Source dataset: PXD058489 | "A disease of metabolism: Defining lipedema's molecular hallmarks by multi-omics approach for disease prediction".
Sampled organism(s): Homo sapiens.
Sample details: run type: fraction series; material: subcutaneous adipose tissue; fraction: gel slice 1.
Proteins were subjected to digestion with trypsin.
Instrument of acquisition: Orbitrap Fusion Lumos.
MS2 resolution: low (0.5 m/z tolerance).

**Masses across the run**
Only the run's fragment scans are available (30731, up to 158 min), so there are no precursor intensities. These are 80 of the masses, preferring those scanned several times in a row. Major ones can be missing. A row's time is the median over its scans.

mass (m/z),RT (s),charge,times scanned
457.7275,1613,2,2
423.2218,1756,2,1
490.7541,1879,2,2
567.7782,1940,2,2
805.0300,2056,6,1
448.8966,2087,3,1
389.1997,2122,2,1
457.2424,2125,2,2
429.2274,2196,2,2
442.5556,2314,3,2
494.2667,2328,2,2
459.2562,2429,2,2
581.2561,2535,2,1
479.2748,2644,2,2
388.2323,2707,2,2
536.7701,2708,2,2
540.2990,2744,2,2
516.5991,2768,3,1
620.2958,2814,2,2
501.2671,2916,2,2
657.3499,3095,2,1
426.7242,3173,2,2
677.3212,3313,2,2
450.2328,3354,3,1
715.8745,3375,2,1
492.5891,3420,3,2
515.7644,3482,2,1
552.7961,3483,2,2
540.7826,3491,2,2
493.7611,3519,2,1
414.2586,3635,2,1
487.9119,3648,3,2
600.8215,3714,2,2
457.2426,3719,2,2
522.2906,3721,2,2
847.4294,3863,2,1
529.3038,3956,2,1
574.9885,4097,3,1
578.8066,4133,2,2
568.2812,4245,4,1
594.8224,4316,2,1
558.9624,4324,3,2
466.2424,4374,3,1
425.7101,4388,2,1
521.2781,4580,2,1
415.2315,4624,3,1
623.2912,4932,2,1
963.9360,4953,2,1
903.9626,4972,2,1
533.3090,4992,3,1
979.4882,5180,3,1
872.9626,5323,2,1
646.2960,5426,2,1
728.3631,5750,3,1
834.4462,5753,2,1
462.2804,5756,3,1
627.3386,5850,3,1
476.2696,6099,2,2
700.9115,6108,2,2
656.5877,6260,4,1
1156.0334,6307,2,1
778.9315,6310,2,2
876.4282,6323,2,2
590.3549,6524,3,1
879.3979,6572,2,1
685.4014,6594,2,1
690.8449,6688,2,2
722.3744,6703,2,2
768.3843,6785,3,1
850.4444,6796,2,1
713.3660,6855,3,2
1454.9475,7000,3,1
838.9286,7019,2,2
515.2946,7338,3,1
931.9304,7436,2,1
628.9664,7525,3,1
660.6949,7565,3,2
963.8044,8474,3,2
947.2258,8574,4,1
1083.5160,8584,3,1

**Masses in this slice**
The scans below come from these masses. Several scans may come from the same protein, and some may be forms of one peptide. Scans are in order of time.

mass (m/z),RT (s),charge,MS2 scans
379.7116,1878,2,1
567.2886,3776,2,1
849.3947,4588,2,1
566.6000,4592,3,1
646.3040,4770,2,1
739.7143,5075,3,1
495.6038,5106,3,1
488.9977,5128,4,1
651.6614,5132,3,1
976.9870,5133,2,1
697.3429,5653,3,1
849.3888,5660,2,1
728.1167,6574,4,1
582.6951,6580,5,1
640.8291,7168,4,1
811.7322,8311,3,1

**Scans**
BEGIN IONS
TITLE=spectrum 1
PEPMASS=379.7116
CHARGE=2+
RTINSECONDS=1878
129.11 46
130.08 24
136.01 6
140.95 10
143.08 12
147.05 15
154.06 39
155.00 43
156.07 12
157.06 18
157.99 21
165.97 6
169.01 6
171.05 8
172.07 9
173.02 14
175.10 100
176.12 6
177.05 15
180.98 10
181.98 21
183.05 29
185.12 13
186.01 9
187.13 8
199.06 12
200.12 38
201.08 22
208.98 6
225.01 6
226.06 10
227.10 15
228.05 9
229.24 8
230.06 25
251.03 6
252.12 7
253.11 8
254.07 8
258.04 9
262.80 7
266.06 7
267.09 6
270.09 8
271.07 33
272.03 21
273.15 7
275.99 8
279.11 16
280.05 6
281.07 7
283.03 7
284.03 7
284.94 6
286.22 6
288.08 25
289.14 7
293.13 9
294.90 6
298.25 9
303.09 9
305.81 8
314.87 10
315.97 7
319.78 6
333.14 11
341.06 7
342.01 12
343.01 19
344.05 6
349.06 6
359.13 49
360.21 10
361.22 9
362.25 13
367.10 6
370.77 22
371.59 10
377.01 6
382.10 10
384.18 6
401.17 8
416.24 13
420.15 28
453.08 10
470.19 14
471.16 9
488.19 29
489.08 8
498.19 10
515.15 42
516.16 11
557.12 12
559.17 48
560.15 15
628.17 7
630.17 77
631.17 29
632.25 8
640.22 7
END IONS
Potential peptides:
- QAAEALR, 0.99
Protein: Myosin-4 (MYH4, Q9Y623) (or a close relative)
Ion assignments: y1-H2O+ 157.06 | y1-NH3+ 157.99 | a2+ 172.07 | y1+ 175.10 | b2-H2O+ 181.98 | b2-NH3+ 183.05 | b2+ 200.12 | b3-H2O+ 253.11 | b3-NH3+ 254.07 | y2-H2O+ 270.09 | b3+ 271.07 | y2+ 288.08 | y3+ 359.13 | y3+ 13C 360.21 | precursor-H2O++ 370.77 | b4-H2O+ 382.10 | b5-H2O+ 453.08 | y4-H2O+ 470.19 | y4+ 488.19 | y4+ 13C 489.08 | y5+ 559.17 | y5+ 13C 560.15 | y6+ 630.17 | y6+ 13C 631.17

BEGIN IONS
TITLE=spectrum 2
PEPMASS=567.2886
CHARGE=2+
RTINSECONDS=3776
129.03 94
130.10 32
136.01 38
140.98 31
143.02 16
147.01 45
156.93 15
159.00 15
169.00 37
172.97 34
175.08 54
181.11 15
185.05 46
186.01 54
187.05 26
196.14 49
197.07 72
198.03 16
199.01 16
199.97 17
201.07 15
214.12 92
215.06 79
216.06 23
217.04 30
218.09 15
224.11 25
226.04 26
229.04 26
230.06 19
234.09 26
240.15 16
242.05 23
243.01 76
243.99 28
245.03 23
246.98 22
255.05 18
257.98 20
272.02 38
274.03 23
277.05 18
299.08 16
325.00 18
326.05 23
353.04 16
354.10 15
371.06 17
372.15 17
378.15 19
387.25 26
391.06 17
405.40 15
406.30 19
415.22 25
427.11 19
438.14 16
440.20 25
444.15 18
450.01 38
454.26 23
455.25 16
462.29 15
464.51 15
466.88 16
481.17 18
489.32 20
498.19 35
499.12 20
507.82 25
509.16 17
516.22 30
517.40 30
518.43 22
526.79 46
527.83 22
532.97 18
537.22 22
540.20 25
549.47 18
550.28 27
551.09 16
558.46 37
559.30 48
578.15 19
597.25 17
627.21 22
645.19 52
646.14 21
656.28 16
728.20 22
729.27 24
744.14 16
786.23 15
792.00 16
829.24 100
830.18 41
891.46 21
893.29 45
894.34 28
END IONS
Potential peptides:
- IELDSSSPASK, 0.95
Protein: Cyclin-dependent kinase 2-interacting protein (CINP, Q9BW66)
Ion assignments: y1-H2O+ 129.03 | y1+ 147.01 | y2-NH3+ 217.04 | y2+ 234.09 | b2+ 243.01 | b5-H2O+ 540.20 | precursor-H2O++ 558.46 | b6-H2O+ 627.21 | b6+ 645.19 | b6+ 13C 646.14 | b8+ 829.24 | b8+ 13C 830.18 | y9+ 891.46

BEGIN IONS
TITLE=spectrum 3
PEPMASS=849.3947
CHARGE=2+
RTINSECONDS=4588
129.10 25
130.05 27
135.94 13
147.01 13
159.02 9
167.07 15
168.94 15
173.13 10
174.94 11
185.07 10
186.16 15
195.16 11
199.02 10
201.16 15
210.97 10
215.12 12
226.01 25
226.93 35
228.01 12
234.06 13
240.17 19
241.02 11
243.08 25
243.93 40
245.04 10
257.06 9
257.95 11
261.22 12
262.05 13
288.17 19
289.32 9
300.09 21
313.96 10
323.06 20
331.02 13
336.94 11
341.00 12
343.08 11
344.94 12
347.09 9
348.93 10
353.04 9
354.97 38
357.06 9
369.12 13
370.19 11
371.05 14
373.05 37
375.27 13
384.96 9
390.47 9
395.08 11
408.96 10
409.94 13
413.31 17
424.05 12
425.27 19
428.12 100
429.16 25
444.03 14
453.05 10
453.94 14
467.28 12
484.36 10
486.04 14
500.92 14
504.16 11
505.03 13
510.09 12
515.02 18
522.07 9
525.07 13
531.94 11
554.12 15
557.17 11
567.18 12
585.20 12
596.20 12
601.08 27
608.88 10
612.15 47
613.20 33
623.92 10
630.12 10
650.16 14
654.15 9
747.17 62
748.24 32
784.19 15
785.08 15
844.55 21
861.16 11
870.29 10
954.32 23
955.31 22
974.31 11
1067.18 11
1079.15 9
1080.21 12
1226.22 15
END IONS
Potential peptides:
- EDQVFSMNPPKYDK, 0.99
Protein: Myosin-4 (MYH4, Q9Y623)
Ion assignments: y1-H2O+ 129.10 | y1-NH3+ 130.05 | immonium Y 135.94 | y1+ 147.01 | b2-H2O+ 226.93 | y2+ 262.05 | a3+ 344.94 | b3-H2O+ 354.97 | b3+ 373.05 | y3+ 425.27 | b5-H2O+ 601.08 | y5+ 650.16 | y6+ 747.17 | y6+ 13C 748.24

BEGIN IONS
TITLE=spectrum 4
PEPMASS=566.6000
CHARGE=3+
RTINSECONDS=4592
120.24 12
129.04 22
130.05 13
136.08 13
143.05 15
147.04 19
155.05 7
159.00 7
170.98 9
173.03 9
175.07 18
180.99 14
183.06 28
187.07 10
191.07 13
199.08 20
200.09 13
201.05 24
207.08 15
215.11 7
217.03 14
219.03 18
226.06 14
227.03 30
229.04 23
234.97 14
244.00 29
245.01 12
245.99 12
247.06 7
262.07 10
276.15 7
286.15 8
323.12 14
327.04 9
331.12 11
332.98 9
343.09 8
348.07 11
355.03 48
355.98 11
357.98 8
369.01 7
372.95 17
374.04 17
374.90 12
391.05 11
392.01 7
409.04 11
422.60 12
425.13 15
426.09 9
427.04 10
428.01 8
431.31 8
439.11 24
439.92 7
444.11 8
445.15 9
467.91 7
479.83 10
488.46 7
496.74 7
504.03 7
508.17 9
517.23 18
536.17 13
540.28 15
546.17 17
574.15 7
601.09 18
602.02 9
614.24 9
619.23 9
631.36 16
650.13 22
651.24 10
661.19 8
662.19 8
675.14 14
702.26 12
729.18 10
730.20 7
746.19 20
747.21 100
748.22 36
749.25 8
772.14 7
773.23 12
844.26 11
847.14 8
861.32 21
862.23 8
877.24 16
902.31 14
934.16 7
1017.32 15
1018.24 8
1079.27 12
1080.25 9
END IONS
Same neutral mass as scan 3, at another charge and at about the same time. Recurring here: scan 3's b3+, y1+, y2+, y3+, y5+ and y6+.
Potential peptides:
- EDQVFSMNPPKYDK, 0.99
Protein: Myosin-4 (MYH4, Q9Y623)
Ion assignments: y1+ 147.04 | y2-H2O+ 244.00 | y2+ 262.07 | b3+ 372.95 | y3+ 425.13 | y7++ 431.31 | y8++ 496.74 | y9++ 540.28 | b5-H2O+ 601.09 | b5-H2O+ 13C 602.02 | y5+ 650.13 | y5+ 13C 651.24 | y6+ 747.21 | y6+ 13C 748.22 | y7+ 861.32 | y7+ 13C 862.23 | b8-NH3+ 934.16 | y9+ 1079.27 | y9+ 13C 1080.25

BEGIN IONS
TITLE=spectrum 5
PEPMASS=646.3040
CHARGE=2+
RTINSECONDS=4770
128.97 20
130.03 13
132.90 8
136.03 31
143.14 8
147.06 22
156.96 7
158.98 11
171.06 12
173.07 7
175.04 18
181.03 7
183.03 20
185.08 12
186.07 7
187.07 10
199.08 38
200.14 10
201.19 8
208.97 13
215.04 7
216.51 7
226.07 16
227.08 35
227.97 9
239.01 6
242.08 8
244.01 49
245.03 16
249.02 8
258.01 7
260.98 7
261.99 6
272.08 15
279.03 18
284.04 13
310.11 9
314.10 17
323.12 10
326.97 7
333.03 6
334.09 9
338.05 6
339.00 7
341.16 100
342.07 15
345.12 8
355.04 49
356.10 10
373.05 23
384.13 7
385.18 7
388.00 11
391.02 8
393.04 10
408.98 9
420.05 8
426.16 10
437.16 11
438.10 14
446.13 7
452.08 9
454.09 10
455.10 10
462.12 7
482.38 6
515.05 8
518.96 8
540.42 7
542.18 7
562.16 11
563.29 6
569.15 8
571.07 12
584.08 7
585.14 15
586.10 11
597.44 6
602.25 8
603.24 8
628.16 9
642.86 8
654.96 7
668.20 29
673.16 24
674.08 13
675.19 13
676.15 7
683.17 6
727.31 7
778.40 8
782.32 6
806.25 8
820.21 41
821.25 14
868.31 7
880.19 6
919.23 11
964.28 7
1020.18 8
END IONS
Relative to scan 3, this peptide measures about 406.18 Da lighter. Recurring here: that scan's b3+ and y1+. Moved by the same mass: scan 3's y5+ to 244.01 (y2+ here), y6+ to 341.16 (y3+ here).
Potential peptides:
- EDQVFSMNPPK, 0.99
Protein: Myosin-4 (MYH4, Q9Y623)
Ion assignments: y1+ 147.06 | y2-H2O+ 226.07 | b2-H2O+ or y2-NH3+ 227.08 | y2+ 244.01 | b2+ 245.03 | y3-H2O+ 323.12 | y3+ 341.16 | a3+ 345.12 | b3-H2O+ 355.04 | b3+ 373.05 | y4-H2O+ 437.16 | b4-H2O+ 454.09 | y5-NH3+ 569.15 | b5-NH3+ 602.25 | y6+ 673.16 | y6+ 13C 674.08 | y7+ 820.21 | y7+ 13C 821.25

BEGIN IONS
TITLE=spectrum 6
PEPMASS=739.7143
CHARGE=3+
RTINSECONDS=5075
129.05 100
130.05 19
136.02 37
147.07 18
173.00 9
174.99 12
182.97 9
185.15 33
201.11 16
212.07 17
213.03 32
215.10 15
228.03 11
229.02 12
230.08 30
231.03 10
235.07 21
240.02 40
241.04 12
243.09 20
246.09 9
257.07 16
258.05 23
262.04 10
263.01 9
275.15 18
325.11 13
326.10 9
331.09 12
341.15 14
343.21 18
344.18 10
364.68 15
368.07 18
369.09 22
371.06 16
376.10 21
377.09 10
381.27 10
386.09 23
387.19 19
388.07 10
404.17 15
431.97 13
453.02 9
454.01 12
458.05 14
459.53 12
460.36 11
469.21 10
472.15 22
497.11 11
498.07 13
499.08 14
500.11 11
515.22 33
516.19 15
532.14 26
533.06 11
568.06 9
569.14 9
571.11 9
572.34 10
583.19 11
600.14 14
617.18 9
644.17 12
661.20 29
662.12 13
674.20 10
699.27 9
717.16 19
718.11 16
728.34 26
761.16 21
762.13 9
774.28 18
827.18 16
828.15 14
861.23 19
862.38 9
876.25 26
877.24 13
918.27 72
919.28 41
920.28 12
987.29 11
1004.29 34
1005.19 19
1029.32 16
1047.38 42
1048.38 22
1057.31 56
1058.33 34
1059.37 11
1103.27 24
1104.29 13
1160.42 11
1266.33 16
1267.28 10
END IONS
Potential peptides:
- TKLEQQVDDLEGSLEQEKK, 0.99
Protein: Myosin-4 (MYH4, Q9Y623) (or a close relative)
Ion assignments: y1-H2O+ 129.05 | y1+ 147.07 | b2-H2O+ 212.07 | b2-NH3+ 213.03 | b2+ 230.08 | y2-H2O+ 257.07 | y2+ 275.15 | b3-H2O+ 325.11 | b3+ 343.21 | b6++ 364.68 | y3-H2O+ 386.09 | y3+ 404.17 | b4+ 472.15 | y9-H2O++ or y4-NH3+ 515.22 | y4+ 532.14 | y4+ 13C 533.06 | b5+ 600.14 | y5+ 661.20 | y5+ 13C 662.12 | b6+ 728.34 | y6+ 774.28 | b7+ 827.18 | y7+ 861.23 | y7+ 13C 862.38 | y8+ 918.27 | y8+ 13C 919.28 | y9+ 1047.38 | y9+ 13C 1048.38 | b9+ 1057.31 | b9+ 13C 1058.33 | y10+ 1160.42

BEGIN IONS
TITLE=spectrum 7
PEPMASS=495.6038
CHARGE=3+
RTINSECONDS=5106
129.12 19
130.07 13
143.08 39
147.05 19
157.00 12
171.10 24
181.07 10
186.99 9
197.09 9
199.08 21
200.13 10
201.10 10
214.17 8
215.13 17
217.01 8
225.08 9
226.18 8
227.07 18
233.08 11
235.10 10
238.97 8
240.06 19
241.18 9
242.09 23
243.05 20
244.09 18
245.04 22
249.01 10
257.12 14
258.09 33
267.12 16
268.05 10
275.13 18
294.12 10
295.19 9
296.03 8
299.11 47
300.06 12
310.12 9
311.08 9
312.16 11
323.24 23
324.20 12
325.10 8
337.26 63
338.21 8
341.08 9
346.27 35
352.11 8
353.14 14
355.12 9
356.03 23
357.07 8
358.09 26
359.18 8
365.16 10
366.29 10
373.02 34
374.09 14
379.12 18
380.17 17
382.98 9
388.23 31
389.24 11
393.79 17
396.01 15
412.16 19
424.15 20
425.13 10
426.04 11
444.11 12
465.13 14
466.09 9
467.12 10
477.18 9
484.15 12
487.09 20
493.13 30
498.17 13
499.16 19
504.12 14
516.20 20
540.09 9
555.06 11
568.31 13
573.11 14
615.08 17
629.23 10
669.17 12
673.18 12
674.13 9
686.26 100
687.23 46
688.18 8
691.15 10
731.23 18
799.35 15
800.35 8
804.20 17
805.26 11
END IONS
Potential peptides:
- IEDEQALGIQLQK, 0.99
Protein: Myosin-2 (MYH2, Q9UKX2)
Ion assignments: y1+ 147.05 | b2-H2O+ 225.08 | y2-H2O+ 257.12 | y2-NH3+ 258.09 | y2+ 275.13 | b3+ 358.09 | b3+ 13C 359.18 | y3+ 388.23 | y3+ 13C 389.24 | b4+ 487.09 | y4+ 516.20 | y5+ 629.23 | b7+ or y7+ 799.35

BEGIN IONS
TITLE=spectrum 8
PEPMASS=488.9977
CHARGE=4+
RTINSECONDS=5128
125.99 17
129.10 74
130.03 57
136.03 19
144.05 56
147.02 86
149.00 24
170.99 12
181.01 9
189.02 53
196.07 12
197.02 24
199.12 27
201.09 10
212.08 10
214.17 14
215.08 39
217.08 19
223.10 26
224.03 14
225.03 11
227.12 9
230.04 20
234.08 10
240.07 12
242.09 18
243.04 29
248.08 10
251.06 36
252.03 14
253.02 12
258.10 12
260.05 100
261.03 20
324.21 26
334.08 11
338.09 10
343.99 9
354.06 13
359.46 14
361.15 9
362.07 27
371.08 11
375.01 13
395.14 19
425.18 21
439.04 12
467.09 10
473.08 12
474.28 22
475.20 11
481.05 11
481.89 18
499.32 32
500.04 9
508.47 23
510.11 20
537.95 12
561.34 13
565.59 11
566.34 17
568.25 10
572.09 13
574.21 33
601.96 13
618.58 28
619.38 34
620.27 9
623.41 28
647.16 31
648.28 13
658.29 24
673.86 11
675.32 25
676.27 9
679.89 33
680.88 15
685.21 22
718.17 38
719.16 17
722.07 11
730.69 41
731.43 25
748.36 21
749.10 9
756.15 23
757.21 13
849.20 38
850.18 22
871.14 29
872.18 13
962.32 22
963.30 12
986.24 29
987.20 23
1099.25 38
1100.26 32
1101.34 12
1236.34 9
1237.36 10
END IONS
Potential peptides:
- DTQLHLDDAIRGQDDLK, 0.99
Protein: Myosin-4 (MYH4, Q9Y623)
Ion assignments: y1-H2O+ 129.10 | y1+ 147.02 | a2+ 189.02 | b2+ 217.08 | y2-H2O+ 242.09 | y2+ 260.05 | y3+ 375.01 | y8++ or y4-NH3+ 473.08 | y13+++ or y9-H2O++ 499.32 | y9++ 508.47 | y11++ 623.41 | y6-NH3+ 658.29 | y6+ 675.32 | y6+ 13C 676.27 | y12++ 679.89 | y13++ 748.36

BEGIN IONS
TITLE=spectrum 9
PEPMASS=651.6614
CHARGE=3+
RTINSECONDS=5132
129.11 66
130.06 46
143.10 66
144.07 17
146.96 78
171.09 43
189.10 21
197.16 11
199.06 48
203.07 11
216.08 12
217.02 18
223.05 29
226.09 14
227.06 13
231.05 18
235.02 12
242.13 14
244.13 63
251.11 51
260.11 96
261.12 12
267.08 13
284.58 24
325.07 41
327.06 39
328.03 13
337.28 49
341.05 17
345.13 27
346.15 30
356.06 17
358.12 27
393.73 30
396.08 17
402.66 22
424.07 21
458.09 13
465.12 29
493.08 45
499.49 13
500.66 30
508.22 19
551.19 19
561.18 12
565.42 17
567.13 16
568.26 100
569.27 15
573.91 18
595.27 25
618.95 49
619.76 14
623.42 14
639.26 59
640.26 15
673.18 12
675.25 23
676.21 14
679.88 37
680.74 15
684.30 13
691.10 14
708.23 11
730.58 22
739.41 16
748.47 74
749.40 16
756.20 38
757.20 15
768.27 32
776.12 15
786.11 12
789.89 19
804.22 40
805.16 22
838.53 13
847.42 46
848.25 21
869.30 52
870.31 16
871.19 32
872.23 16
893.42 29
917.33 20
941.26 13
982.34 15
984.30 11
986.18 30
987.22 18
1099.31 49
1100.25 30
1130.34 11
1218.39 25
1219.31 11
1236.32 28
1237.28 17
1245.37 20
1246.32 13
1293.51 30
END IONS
Same neutral mass as scan 8, in a different charge state and at about the same time. Recurring here: that scan's b2+, y1+, y2+, y6+, y9++, y11++, y12++ and y13++.
Potential peptides:
- DTQLHLDDAIRGQDDLK, 0.99
Protein: Myosin-4 (MYH4, Q9Y623)
Ion assignments: y1-H2O+ 129.11 | y1+ 146.96 | a2+ 189.10 | b2-H2O+ 199.06 | b2+ 217.02 | y2+ 260.11 | b3-H2O+ 327.06 | b3+ 345.13 | b4+ 458.09 | y13+++ or y9-H2O++ 499.49 | y9++ 508.22 | b5+ 595.27 | y11++ 623.42 | y6+ 675.25 | y12++ 679.88 | b6+ 708.23 | y13++ 748.47 | b14++ 789.89 | b15++ 847.42 | y15++ 869.30

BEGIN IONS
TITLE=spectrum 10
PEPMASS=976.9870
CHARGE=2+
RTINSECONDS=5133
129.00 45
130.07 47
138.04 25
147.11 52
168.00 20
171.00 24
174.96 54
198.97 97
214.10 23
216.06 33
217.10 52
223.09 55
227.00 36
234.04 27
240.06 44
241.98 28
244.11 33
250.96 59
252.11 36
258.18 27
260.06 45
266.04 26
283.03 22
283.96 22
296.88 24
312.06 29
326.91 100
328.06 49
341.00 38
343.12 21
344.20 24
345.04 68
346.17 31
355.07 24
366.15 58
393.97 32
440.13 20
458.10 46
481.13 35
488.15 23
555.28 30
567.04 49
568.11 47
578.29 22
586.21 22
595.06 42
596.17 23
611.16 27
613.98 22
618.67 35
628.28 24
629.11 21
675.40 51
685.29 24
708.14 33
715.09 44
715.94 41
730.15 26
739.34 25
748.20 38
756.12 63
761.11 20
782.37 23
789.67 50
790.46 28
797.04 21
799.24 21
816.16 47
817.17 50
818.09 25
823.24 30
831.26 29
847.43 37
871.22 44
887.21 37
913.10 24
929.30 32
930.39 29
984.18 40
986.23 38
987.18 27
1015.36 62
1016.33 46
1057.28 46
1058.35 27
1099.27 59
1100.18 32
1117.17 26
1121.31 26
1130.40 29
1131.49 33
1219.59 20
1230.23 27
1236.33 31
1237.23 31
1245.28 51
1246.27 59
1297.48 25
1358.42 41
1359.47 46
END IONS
Same neutral mass as scan 8, at another charge and at about the same time. The peaks in common include that scan's b2+, y1+, y2+ and y6+.
Potential peptides:
- DTQLHLDDAIRGQDDLK, 0.99
Protein: Myosin-4 (MYH4, Q9Y623)
Ion assignments: y1-H2O+ 129.00 | y1+ 147.11 | b2-H2O+ 198.97 | b2+ 217.10 | y2+ 260.06 | b3+ 345.04 | b4-H2O+ 440.13 | b4+ 458.10 | b5-NH3+ 578.29 | b5+ 595.06 | y6+ 675.40 | b6+ 708.14 | b7+ 823.24 | y7+ 831.26 | y9+ 1015.36 | y9+ 13C 1016.33 | y10+ 1130.40 | y11+ 1245.28 | y12+ 1358.42

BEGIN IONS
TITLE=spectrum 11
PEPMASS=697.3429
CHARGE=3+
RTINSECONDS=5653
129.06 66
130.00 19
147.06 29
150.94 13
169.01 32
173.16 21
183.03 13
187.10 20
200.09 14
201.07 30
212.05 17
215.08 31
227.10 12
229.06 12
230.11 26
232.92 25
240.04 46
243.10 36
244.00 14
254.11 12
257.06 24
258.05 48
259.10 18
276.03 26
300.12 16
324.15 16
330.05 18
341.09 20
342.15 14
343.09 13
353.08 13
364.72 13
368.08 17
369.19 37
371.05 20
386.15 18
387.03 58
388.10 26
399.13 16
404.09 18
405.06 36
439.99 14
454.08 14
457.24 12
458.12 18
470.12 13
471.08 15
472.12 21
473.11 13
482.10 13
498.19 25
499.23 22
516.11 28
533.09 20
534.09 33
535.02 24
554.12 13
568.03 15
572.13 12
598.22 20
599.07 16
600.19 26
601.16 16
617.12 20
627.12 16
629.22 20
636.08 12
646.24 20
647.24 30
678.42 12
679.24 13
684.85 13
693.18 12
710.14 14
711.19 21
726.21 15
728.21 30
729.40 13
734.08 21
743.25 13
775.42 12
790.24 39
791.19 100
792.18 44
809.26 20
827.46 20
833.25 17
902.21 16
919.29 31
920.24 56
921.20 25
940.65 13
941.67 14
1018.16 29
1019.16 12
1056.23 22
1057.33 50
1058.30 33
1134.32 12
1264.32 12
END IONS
Against scan 6, this peptide measures about 127.11 Da lighter. Shared peaks include scan 6's b2+, b4+, b5+, b6+, b6++, b9+ and y1+. Shifted by that mass: that scan's y4+ to 405.06 (y3+ here), y5+ to 534.09 (y4+ here), y6+ to 647.24 (y5+ here), y7+ to 734.08 (y6+ here), y8+ to 791.19 (y7+ here).
Potential peptides:
- TKLEQQVDDLEGSLEQ(deam)EK, 0.95
Protein: Myosin-4 (MYH4, Q9Y623) (or a close relative)
Ion assignments: y1-H2O+ 129.06 | y1+ 147.06 | b2-H2O+ 212.05 | b2+ 230.11 | y2-H2O+ 258.05 | y2+ 276.03 | y5++ 324.15 | b6++ 364.72 | y3-H2O+ 387.03 | y3+ 405.06 | b4-H2O+ 454.08 | b4+ 472.12 | y4-H2O+ 516.11 | y4+ 534.09 | b5+ 600.19 | y5-H2O+ 629.22 | y5+ 647.24 | b12++ 679.24 | b6-NH3+ 711.19 | b6+ 728.21 | b6+ 13C 729.40 | y6+ 734.08 | y7+ 791.19 | y7+ 13C 792.18 | y8+ 920.24 | y8+ 13C 921.20 | b9+ 1057.33 | b9+ 13C 1058.30

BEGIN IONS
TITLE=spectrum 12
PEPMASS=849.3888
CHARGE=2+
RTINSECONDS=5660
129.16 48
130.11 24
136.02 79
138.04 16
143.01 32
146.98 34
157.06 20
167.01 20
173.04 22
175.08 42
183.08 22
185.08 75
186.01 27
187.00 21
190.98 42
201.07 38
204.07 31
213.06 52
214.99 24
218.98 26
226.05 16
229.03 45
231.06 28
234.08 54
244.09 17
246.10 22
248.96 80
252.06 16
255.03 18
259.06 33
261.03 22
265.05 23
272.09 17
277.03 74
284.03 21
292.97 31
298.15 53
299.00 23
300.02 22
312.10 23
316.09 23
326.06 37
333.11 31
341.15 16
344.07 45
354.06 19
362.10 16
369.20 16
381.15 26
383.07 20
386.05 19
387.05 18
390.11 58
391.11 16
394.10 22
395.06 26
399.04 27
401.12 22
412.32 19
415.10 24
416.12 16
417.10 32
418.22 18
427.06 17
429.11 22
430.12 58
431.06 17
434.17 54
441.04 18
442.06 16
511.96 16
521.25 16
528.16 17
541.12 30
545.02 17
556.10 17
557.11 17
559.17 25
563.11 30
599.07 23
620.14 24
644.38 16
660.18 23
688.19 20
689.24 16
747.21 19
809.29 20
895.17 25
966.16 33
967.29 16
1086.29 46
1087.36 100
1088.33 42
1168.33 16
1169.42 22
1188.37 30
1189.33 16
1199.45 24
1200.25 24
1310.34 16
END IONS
Potential peptides:
- M(ox)EINDLASNMETVSK, 0.99
Protein: Myosin-4 (MYH4, Q9Y623)
Ion assignments: y1+ 146.98 | y2+ 234.08 | a2+ 248.96 | b2-H2O+ 259.06 | b2+ 277.03 | y3-NH3+ 316.09 | y3+ 333.11 | a3+ 362.10 | b3+ 390.11 | b3+ 13C 391.11 | y4+ 434.17 | y5+ 563.11

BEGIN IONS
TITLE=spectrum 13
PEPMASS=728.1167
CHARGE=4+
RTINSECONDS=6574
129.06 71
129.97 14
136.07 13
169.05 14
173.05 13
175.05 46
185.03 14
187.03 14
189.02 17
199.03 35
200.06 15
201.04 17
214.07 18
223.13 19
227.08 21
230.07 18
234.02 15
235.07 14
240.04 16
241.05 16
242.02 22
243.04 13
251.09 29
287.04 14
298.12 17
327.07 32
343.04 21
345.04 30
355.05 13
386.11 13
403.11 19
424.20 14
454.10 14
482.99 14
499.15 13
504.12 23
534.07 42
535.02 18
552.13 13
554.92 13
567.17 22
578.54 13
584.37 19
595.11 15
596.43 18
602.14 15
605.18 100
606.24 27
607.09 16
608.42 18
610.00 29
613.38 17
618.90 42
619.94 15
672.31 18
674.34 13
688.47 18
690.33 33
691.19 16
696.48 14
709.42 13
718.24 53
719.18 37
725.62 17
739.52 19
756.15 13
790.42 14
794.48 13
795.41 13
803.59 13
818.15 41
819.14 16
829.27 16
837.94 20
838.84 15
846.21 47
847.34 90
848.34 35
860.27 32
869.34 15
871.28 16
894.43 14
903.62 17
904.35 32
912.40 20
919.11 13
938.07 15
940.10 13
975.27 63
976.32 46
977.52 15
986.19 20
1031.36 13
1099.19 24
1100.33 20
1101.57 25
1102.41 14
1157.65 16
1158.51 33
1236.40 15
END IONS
Compared with scan 9, this peptide measures about 956.48 Da heavier. Shared peaks include scan 9's b3+, b5+ and b15++. Shifted by that mass, divided by the ion's charge: that scan's y11++ to 1101.57 (y19++ here), y12++ to 1158.51 (y20++ here).
Potential peptides:
- DTQLHLDDAIRGQDDLKEQLAMVER, 0.99
Protein: Myosin-4 (MYH4, Q9Y623)
Ion assignments: y1+ 175.05 | a2+ 189.02 | b2-H2O+ 199.03 | y2-NH3+ 287.04 | b5++ 298.12 | b3-H2O+ 327.07 | b3+ 345.04 | y3-NH3+ 386.11 | y3+ 403.11 | y4+ 534.07 | y4+ 13C 535.02 | b5+ 595.11 | y5+ 605.18 | y5+ 13C 606.24 | y6+ 718.24 | y21+++ 818.15 | y7-NH3+ 829.27 | y7+ 846.21 | b15++ 847.34 | y15++ 894.43 | b16++ 904.35 | y8+ 975.27 | y8+ 13C 976.32 | y19++ 1101.57 | y20++ 1158.51

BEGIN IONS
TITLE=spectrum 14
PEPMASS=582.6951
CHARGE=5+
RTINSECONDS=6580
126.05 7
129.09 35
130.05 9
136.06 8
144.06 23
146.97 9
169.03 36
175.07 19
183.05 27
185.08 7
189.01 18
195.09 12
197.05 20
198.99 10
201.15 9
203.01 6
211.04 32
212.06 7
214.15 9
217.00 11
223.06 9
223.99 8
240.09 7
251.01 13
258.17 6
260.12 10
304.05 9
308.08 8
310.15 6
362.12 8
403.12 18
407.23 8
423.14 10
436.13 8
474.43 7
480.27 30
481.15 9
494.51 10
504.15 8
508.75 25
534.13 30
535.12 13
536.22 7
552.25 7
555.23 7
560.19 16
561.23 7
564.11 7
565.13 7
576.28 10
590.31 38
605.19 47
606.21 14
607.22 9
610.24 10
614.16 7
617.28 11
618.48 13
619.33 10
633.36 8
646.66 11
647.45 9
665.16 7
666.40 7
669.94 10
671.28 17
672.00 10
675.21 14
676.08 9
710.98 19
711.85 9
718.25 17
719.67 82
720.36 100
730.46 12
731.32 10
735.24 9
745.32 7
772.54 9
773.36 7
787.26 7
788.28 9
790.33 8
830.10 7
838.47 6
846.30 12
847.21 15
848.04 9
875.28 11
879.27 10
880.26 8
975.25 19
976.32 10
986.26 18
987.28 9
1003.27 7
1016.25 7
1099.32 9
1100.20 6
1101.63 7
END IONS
The same neutral mass as scan 13, in a different charge state and at about the same time. Shared peaks include that scan's y1+, y3+, y4+, y5+, y6+, y7+, y8+ and y19++.
Potential peptides:
- DTQLHLDDAIRGQDDLKEQLAMVER, 0.99
Protein: Myosin-4 (MYH4, Q9Y623)
Ion assignments: y1+ 175.07 | a2+ 189.01 | b2-H2O+ 198.99 | b2+ 217.00 | y2+ 304.05 | y3+ 403.12 | y4+ 534.13 | y4+ 13C 535.12 | y9++ 552.25 | y5+ 605.19 | y5+ 13C 606.21 | y11++ 666.40 | y6+ 718.25 | y13++ 788.28 | y7+ 846.30 | b15++ 847.21 | y8+ 975.25 | y8+ 13C 976.32 | y19++ 1101.63

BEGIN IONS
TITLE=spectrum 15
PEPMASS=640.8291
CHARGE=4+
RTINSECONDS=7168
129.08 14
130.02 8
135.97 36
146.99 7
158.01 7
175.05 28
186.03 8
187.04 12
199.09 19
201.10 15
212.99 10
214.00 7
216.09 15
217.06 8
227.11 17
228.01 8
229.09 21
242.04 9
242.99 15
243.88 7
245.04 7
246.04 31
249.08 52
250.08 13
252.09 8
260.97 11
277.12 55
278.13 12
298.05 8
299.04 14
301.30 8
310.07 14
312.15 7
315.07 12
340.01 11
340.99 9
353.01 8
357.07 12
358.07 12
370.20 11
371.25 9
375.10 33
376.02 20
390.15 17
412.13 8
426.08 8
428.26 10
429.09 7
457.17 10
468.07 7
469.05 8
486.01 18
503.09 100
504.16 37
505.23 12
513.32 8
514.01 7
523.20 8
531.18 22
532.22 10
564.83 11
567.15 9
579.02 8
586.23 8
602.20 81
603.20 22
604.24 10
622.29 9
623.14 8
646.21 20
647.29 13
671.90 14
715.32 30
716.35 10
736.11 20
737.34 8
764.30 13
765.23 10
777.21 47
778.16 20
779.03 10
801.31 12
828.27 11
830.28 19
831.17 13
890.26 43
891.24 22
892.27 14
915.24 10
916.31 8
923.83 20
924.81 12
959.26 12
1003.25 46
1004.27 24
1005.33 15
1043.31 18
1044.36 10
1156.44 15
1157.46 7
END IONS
Potential peptides:
- KKLETDISQIQGEMEDIVQEAR, 0.99
Protein: Myosin-4 (MYH4, Q9Y623)
Ion assignments: b2++ 129.08 | y1-NH3+ 158.01 | y1+ 175.05 | y2+ 246.04 | y4++ 252.09 | y3-H2O+ 357.07 | b3+ 370.20 | y3+ 375.10 | y4+ 503.09 | y4+ 13C 504.16 | b10++ 579.02 | y5+ 602.20 | y5+ 13C 603.20 | y6+ or b6+ 715.32 | b14++ 801.31 | y7+ 830.28 | y7+ 13C 831.17 | y16++ or b16++ 923.83 | y8+ 959.26

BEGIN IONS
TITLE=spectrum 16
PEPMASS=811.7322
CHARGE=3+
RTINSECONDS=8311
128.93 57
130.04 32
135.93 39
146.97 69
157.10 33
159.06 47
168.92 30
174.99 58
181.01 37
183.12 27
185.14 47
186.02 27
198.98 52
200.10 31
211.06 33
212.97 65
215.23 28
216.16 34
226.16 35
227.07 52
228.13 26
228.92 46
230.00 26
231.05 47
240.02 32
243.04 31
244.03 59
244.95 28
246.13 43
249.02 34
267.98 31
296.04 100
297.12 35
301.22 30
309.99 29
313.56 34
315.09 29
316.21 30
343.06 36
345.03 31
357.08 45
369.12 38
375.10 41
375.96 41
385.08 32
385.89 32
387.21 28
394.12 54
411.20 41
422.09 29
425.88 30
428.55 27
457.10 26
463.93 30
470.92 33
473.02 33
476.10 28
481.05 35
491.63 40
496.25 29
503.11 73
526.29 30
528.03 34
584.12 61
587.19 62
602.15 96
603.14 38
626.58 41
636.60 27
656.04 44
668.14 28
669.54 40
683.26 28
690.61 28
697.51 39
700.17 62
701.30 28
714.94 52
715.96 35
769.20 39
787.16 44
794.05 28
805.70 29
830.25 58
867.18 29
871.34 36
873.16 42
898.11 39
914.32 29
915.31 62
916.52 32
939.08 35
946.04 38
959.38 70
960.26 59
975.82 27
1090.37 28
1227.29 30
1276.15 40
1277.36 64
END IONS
Against scan 15, the neutral mass is about 127.11 Da lighter. Shared peaks include scan 15's y1+, y2+, y3+, y4+, y5+, y7+ and y8+.
Potential peptides:
- KLETDISQIQ(deam)GEMEDIVQEAR, 0.50
- KLETDISQ(deam)IQGEMEDIVQEAR, 0.40
Protein: Myosin-4 (MYH4, Q9Y623)
Ion assignments under the best match: y1+ 174.99 | y2+ 246.13 | a3+ 343.06 | y3+ 375.10 | b7++ 394.12 | y4+ 503.11 | b5+ 587.19 | y5+ 602.15 | y5+ 13C 603.14 | b6-NH3+ 683.26 | b6+ 700.17 | b6+ 13C 701.30 | precursor-H2O+++ 805.70 | y7+ 830.25 | y15++ 867.18 | b8+ 915.31 | y8+ 959.38 | y9+ 1090.37

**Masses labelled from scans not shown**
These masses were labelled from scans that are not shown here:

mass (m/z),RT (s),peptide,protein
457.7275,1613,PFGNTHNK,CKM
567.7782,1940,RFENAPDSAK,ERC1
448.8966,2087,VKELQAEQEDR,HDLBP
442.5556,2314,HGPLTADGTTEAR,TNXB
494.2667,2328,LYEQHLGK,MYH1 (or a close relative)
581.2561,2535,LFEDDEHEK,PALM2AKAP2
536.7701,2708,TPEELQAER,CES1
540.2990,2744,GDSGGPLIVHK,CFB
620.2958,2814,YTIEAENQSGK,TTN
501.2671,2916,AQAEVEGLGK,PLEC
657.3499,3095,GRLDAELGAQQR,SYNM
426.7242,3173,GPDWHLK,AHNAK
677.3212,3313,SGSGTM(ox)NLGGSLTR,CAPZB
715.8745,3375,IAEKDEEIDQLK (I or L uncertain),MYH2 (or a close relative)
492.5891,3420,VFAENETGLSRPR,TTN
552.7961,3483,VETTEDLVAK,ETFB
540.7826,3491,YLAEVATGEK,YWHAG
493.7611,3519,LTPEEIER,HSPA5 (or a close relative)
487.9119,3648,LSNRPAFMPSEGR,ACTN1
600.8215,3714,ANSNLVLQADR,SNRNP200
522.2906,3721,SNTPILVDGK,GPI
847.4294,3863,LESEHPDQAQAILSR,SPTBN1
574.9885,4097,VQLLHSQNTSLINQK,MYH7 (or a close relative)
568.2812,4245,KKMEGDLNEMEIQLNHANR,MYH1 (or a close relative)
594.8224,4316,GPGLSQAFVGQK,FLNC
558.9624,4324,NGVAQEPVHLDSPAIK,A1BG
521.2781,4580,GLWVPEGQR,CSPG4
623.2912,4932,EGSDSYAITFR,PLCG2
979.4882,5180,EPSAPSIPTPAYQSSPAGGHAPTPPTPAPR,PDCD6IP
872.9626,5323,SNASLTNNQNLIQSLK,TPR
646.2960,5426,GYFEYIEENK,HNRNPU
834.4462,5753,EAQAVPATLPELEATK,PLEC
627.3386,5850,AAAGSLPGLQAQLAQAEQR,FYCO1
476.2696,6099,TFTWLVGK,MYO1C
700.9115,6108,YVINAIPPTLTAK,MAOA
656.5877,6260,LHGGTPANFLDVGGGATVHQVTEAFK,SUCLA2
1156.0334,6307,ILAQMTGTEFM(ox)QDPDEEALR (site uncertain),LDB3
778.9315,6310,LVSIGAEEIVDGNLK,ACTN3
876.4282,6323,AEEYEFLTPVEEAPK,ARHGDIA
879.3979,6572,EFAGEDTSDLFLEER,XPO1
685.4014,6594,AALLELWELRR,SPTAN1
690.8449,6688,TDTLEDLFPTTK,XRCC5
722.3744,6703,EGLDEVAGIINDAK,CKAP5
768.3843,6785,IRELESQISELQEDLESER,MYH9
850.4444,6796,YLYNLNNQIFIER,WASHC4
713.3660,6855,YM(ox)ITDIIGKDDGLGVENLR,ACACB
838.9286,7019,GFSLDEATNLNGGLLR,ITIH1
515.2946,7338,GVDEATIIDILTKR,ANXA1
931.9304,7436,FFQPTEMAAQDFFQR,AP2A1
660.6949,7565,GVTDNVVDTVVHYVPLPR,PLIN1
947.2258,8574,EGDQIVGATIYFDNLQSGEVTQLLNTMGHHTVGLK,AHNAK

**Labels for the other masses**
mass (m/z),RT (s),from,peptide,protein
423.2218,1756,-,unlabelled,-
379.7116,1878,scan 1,QAAEALR,MYH4 (or a close relative)
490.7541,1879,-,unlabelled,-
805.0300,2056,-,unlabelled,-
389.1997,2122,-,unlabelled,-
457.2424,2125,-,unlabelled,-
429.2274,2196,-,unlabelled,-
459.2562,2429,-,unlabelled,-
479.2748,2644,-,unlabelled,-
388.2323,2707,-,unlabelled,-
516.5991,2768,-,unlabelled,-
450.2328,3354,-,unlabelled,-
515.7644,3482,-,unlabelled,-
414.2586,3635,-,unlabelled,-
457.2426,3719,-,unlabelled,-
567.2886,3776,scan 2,IELDSSSPASK,CINP
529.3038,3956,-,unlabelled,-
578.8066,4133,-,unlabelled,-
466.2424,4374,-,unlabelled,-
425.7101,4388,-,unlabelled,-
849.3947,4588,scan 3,EDQVFSMNPPKYDK,MYH4
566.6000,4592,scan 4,EDQVFSMNPPKYDK,MYH4
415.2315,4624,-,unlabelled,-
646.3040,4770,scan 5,EDQVFSMNPPK,MYH4
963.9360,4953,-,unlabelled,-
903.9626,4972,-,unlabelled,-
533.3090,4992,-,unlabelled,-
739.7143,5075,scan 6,TKLEQQVDDLEGSLEQEKK,MYH4 (or a close relative)
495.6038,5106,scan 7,IEDEQALGIQLQK,MYH2
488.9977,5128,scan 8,DTQLHLDDAIRGQDDLK,MYH4
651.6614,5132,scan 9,DTQLHLDDAIRGQDDLK,MYH4
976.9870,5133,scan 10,DTQLHLDDAIRGQDDLK,MYH4
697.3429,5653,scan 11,TKLEQQVDDLEGSLEQ(deam)EK,MYH4 (or a close relative)
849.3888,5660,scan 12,M(ox)EINDLASNMETVSK,MYH4
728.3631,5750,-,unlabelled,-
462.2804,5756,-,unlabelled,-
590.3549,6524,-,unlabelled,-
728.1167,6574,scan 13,DTQLHLDDAIRGQDDLKEQLAMVER,MYH4
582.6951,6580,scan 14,DTQLHLDDAIRGQDDLKEQLAMVER,MYH4
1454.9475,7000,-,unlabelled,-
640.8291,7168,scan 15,KKLETDISQIQGEMEDIVQEAR,MYH4
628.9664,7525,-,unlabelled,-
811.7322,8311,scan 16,KLETDISQIQ(deam)GEMEDIVQEAR (site uncertain),MYH4
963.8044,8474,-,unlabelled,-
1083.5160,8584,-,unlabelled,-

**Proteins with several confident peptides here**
- Scans 1, 3, 4, 5, 6, 8, 9, 10, 11, 12, 13, 14, 15 and 16: 10 peptides of Myosin-4 (MYH4, Q9Y623). These scans cover residues 74-87, 1029-1047, 1230-1244, 1639-1645, 1656-1680 and 1732-1753 of its 1939 residues. 3 of the peptides could also come from a close relative.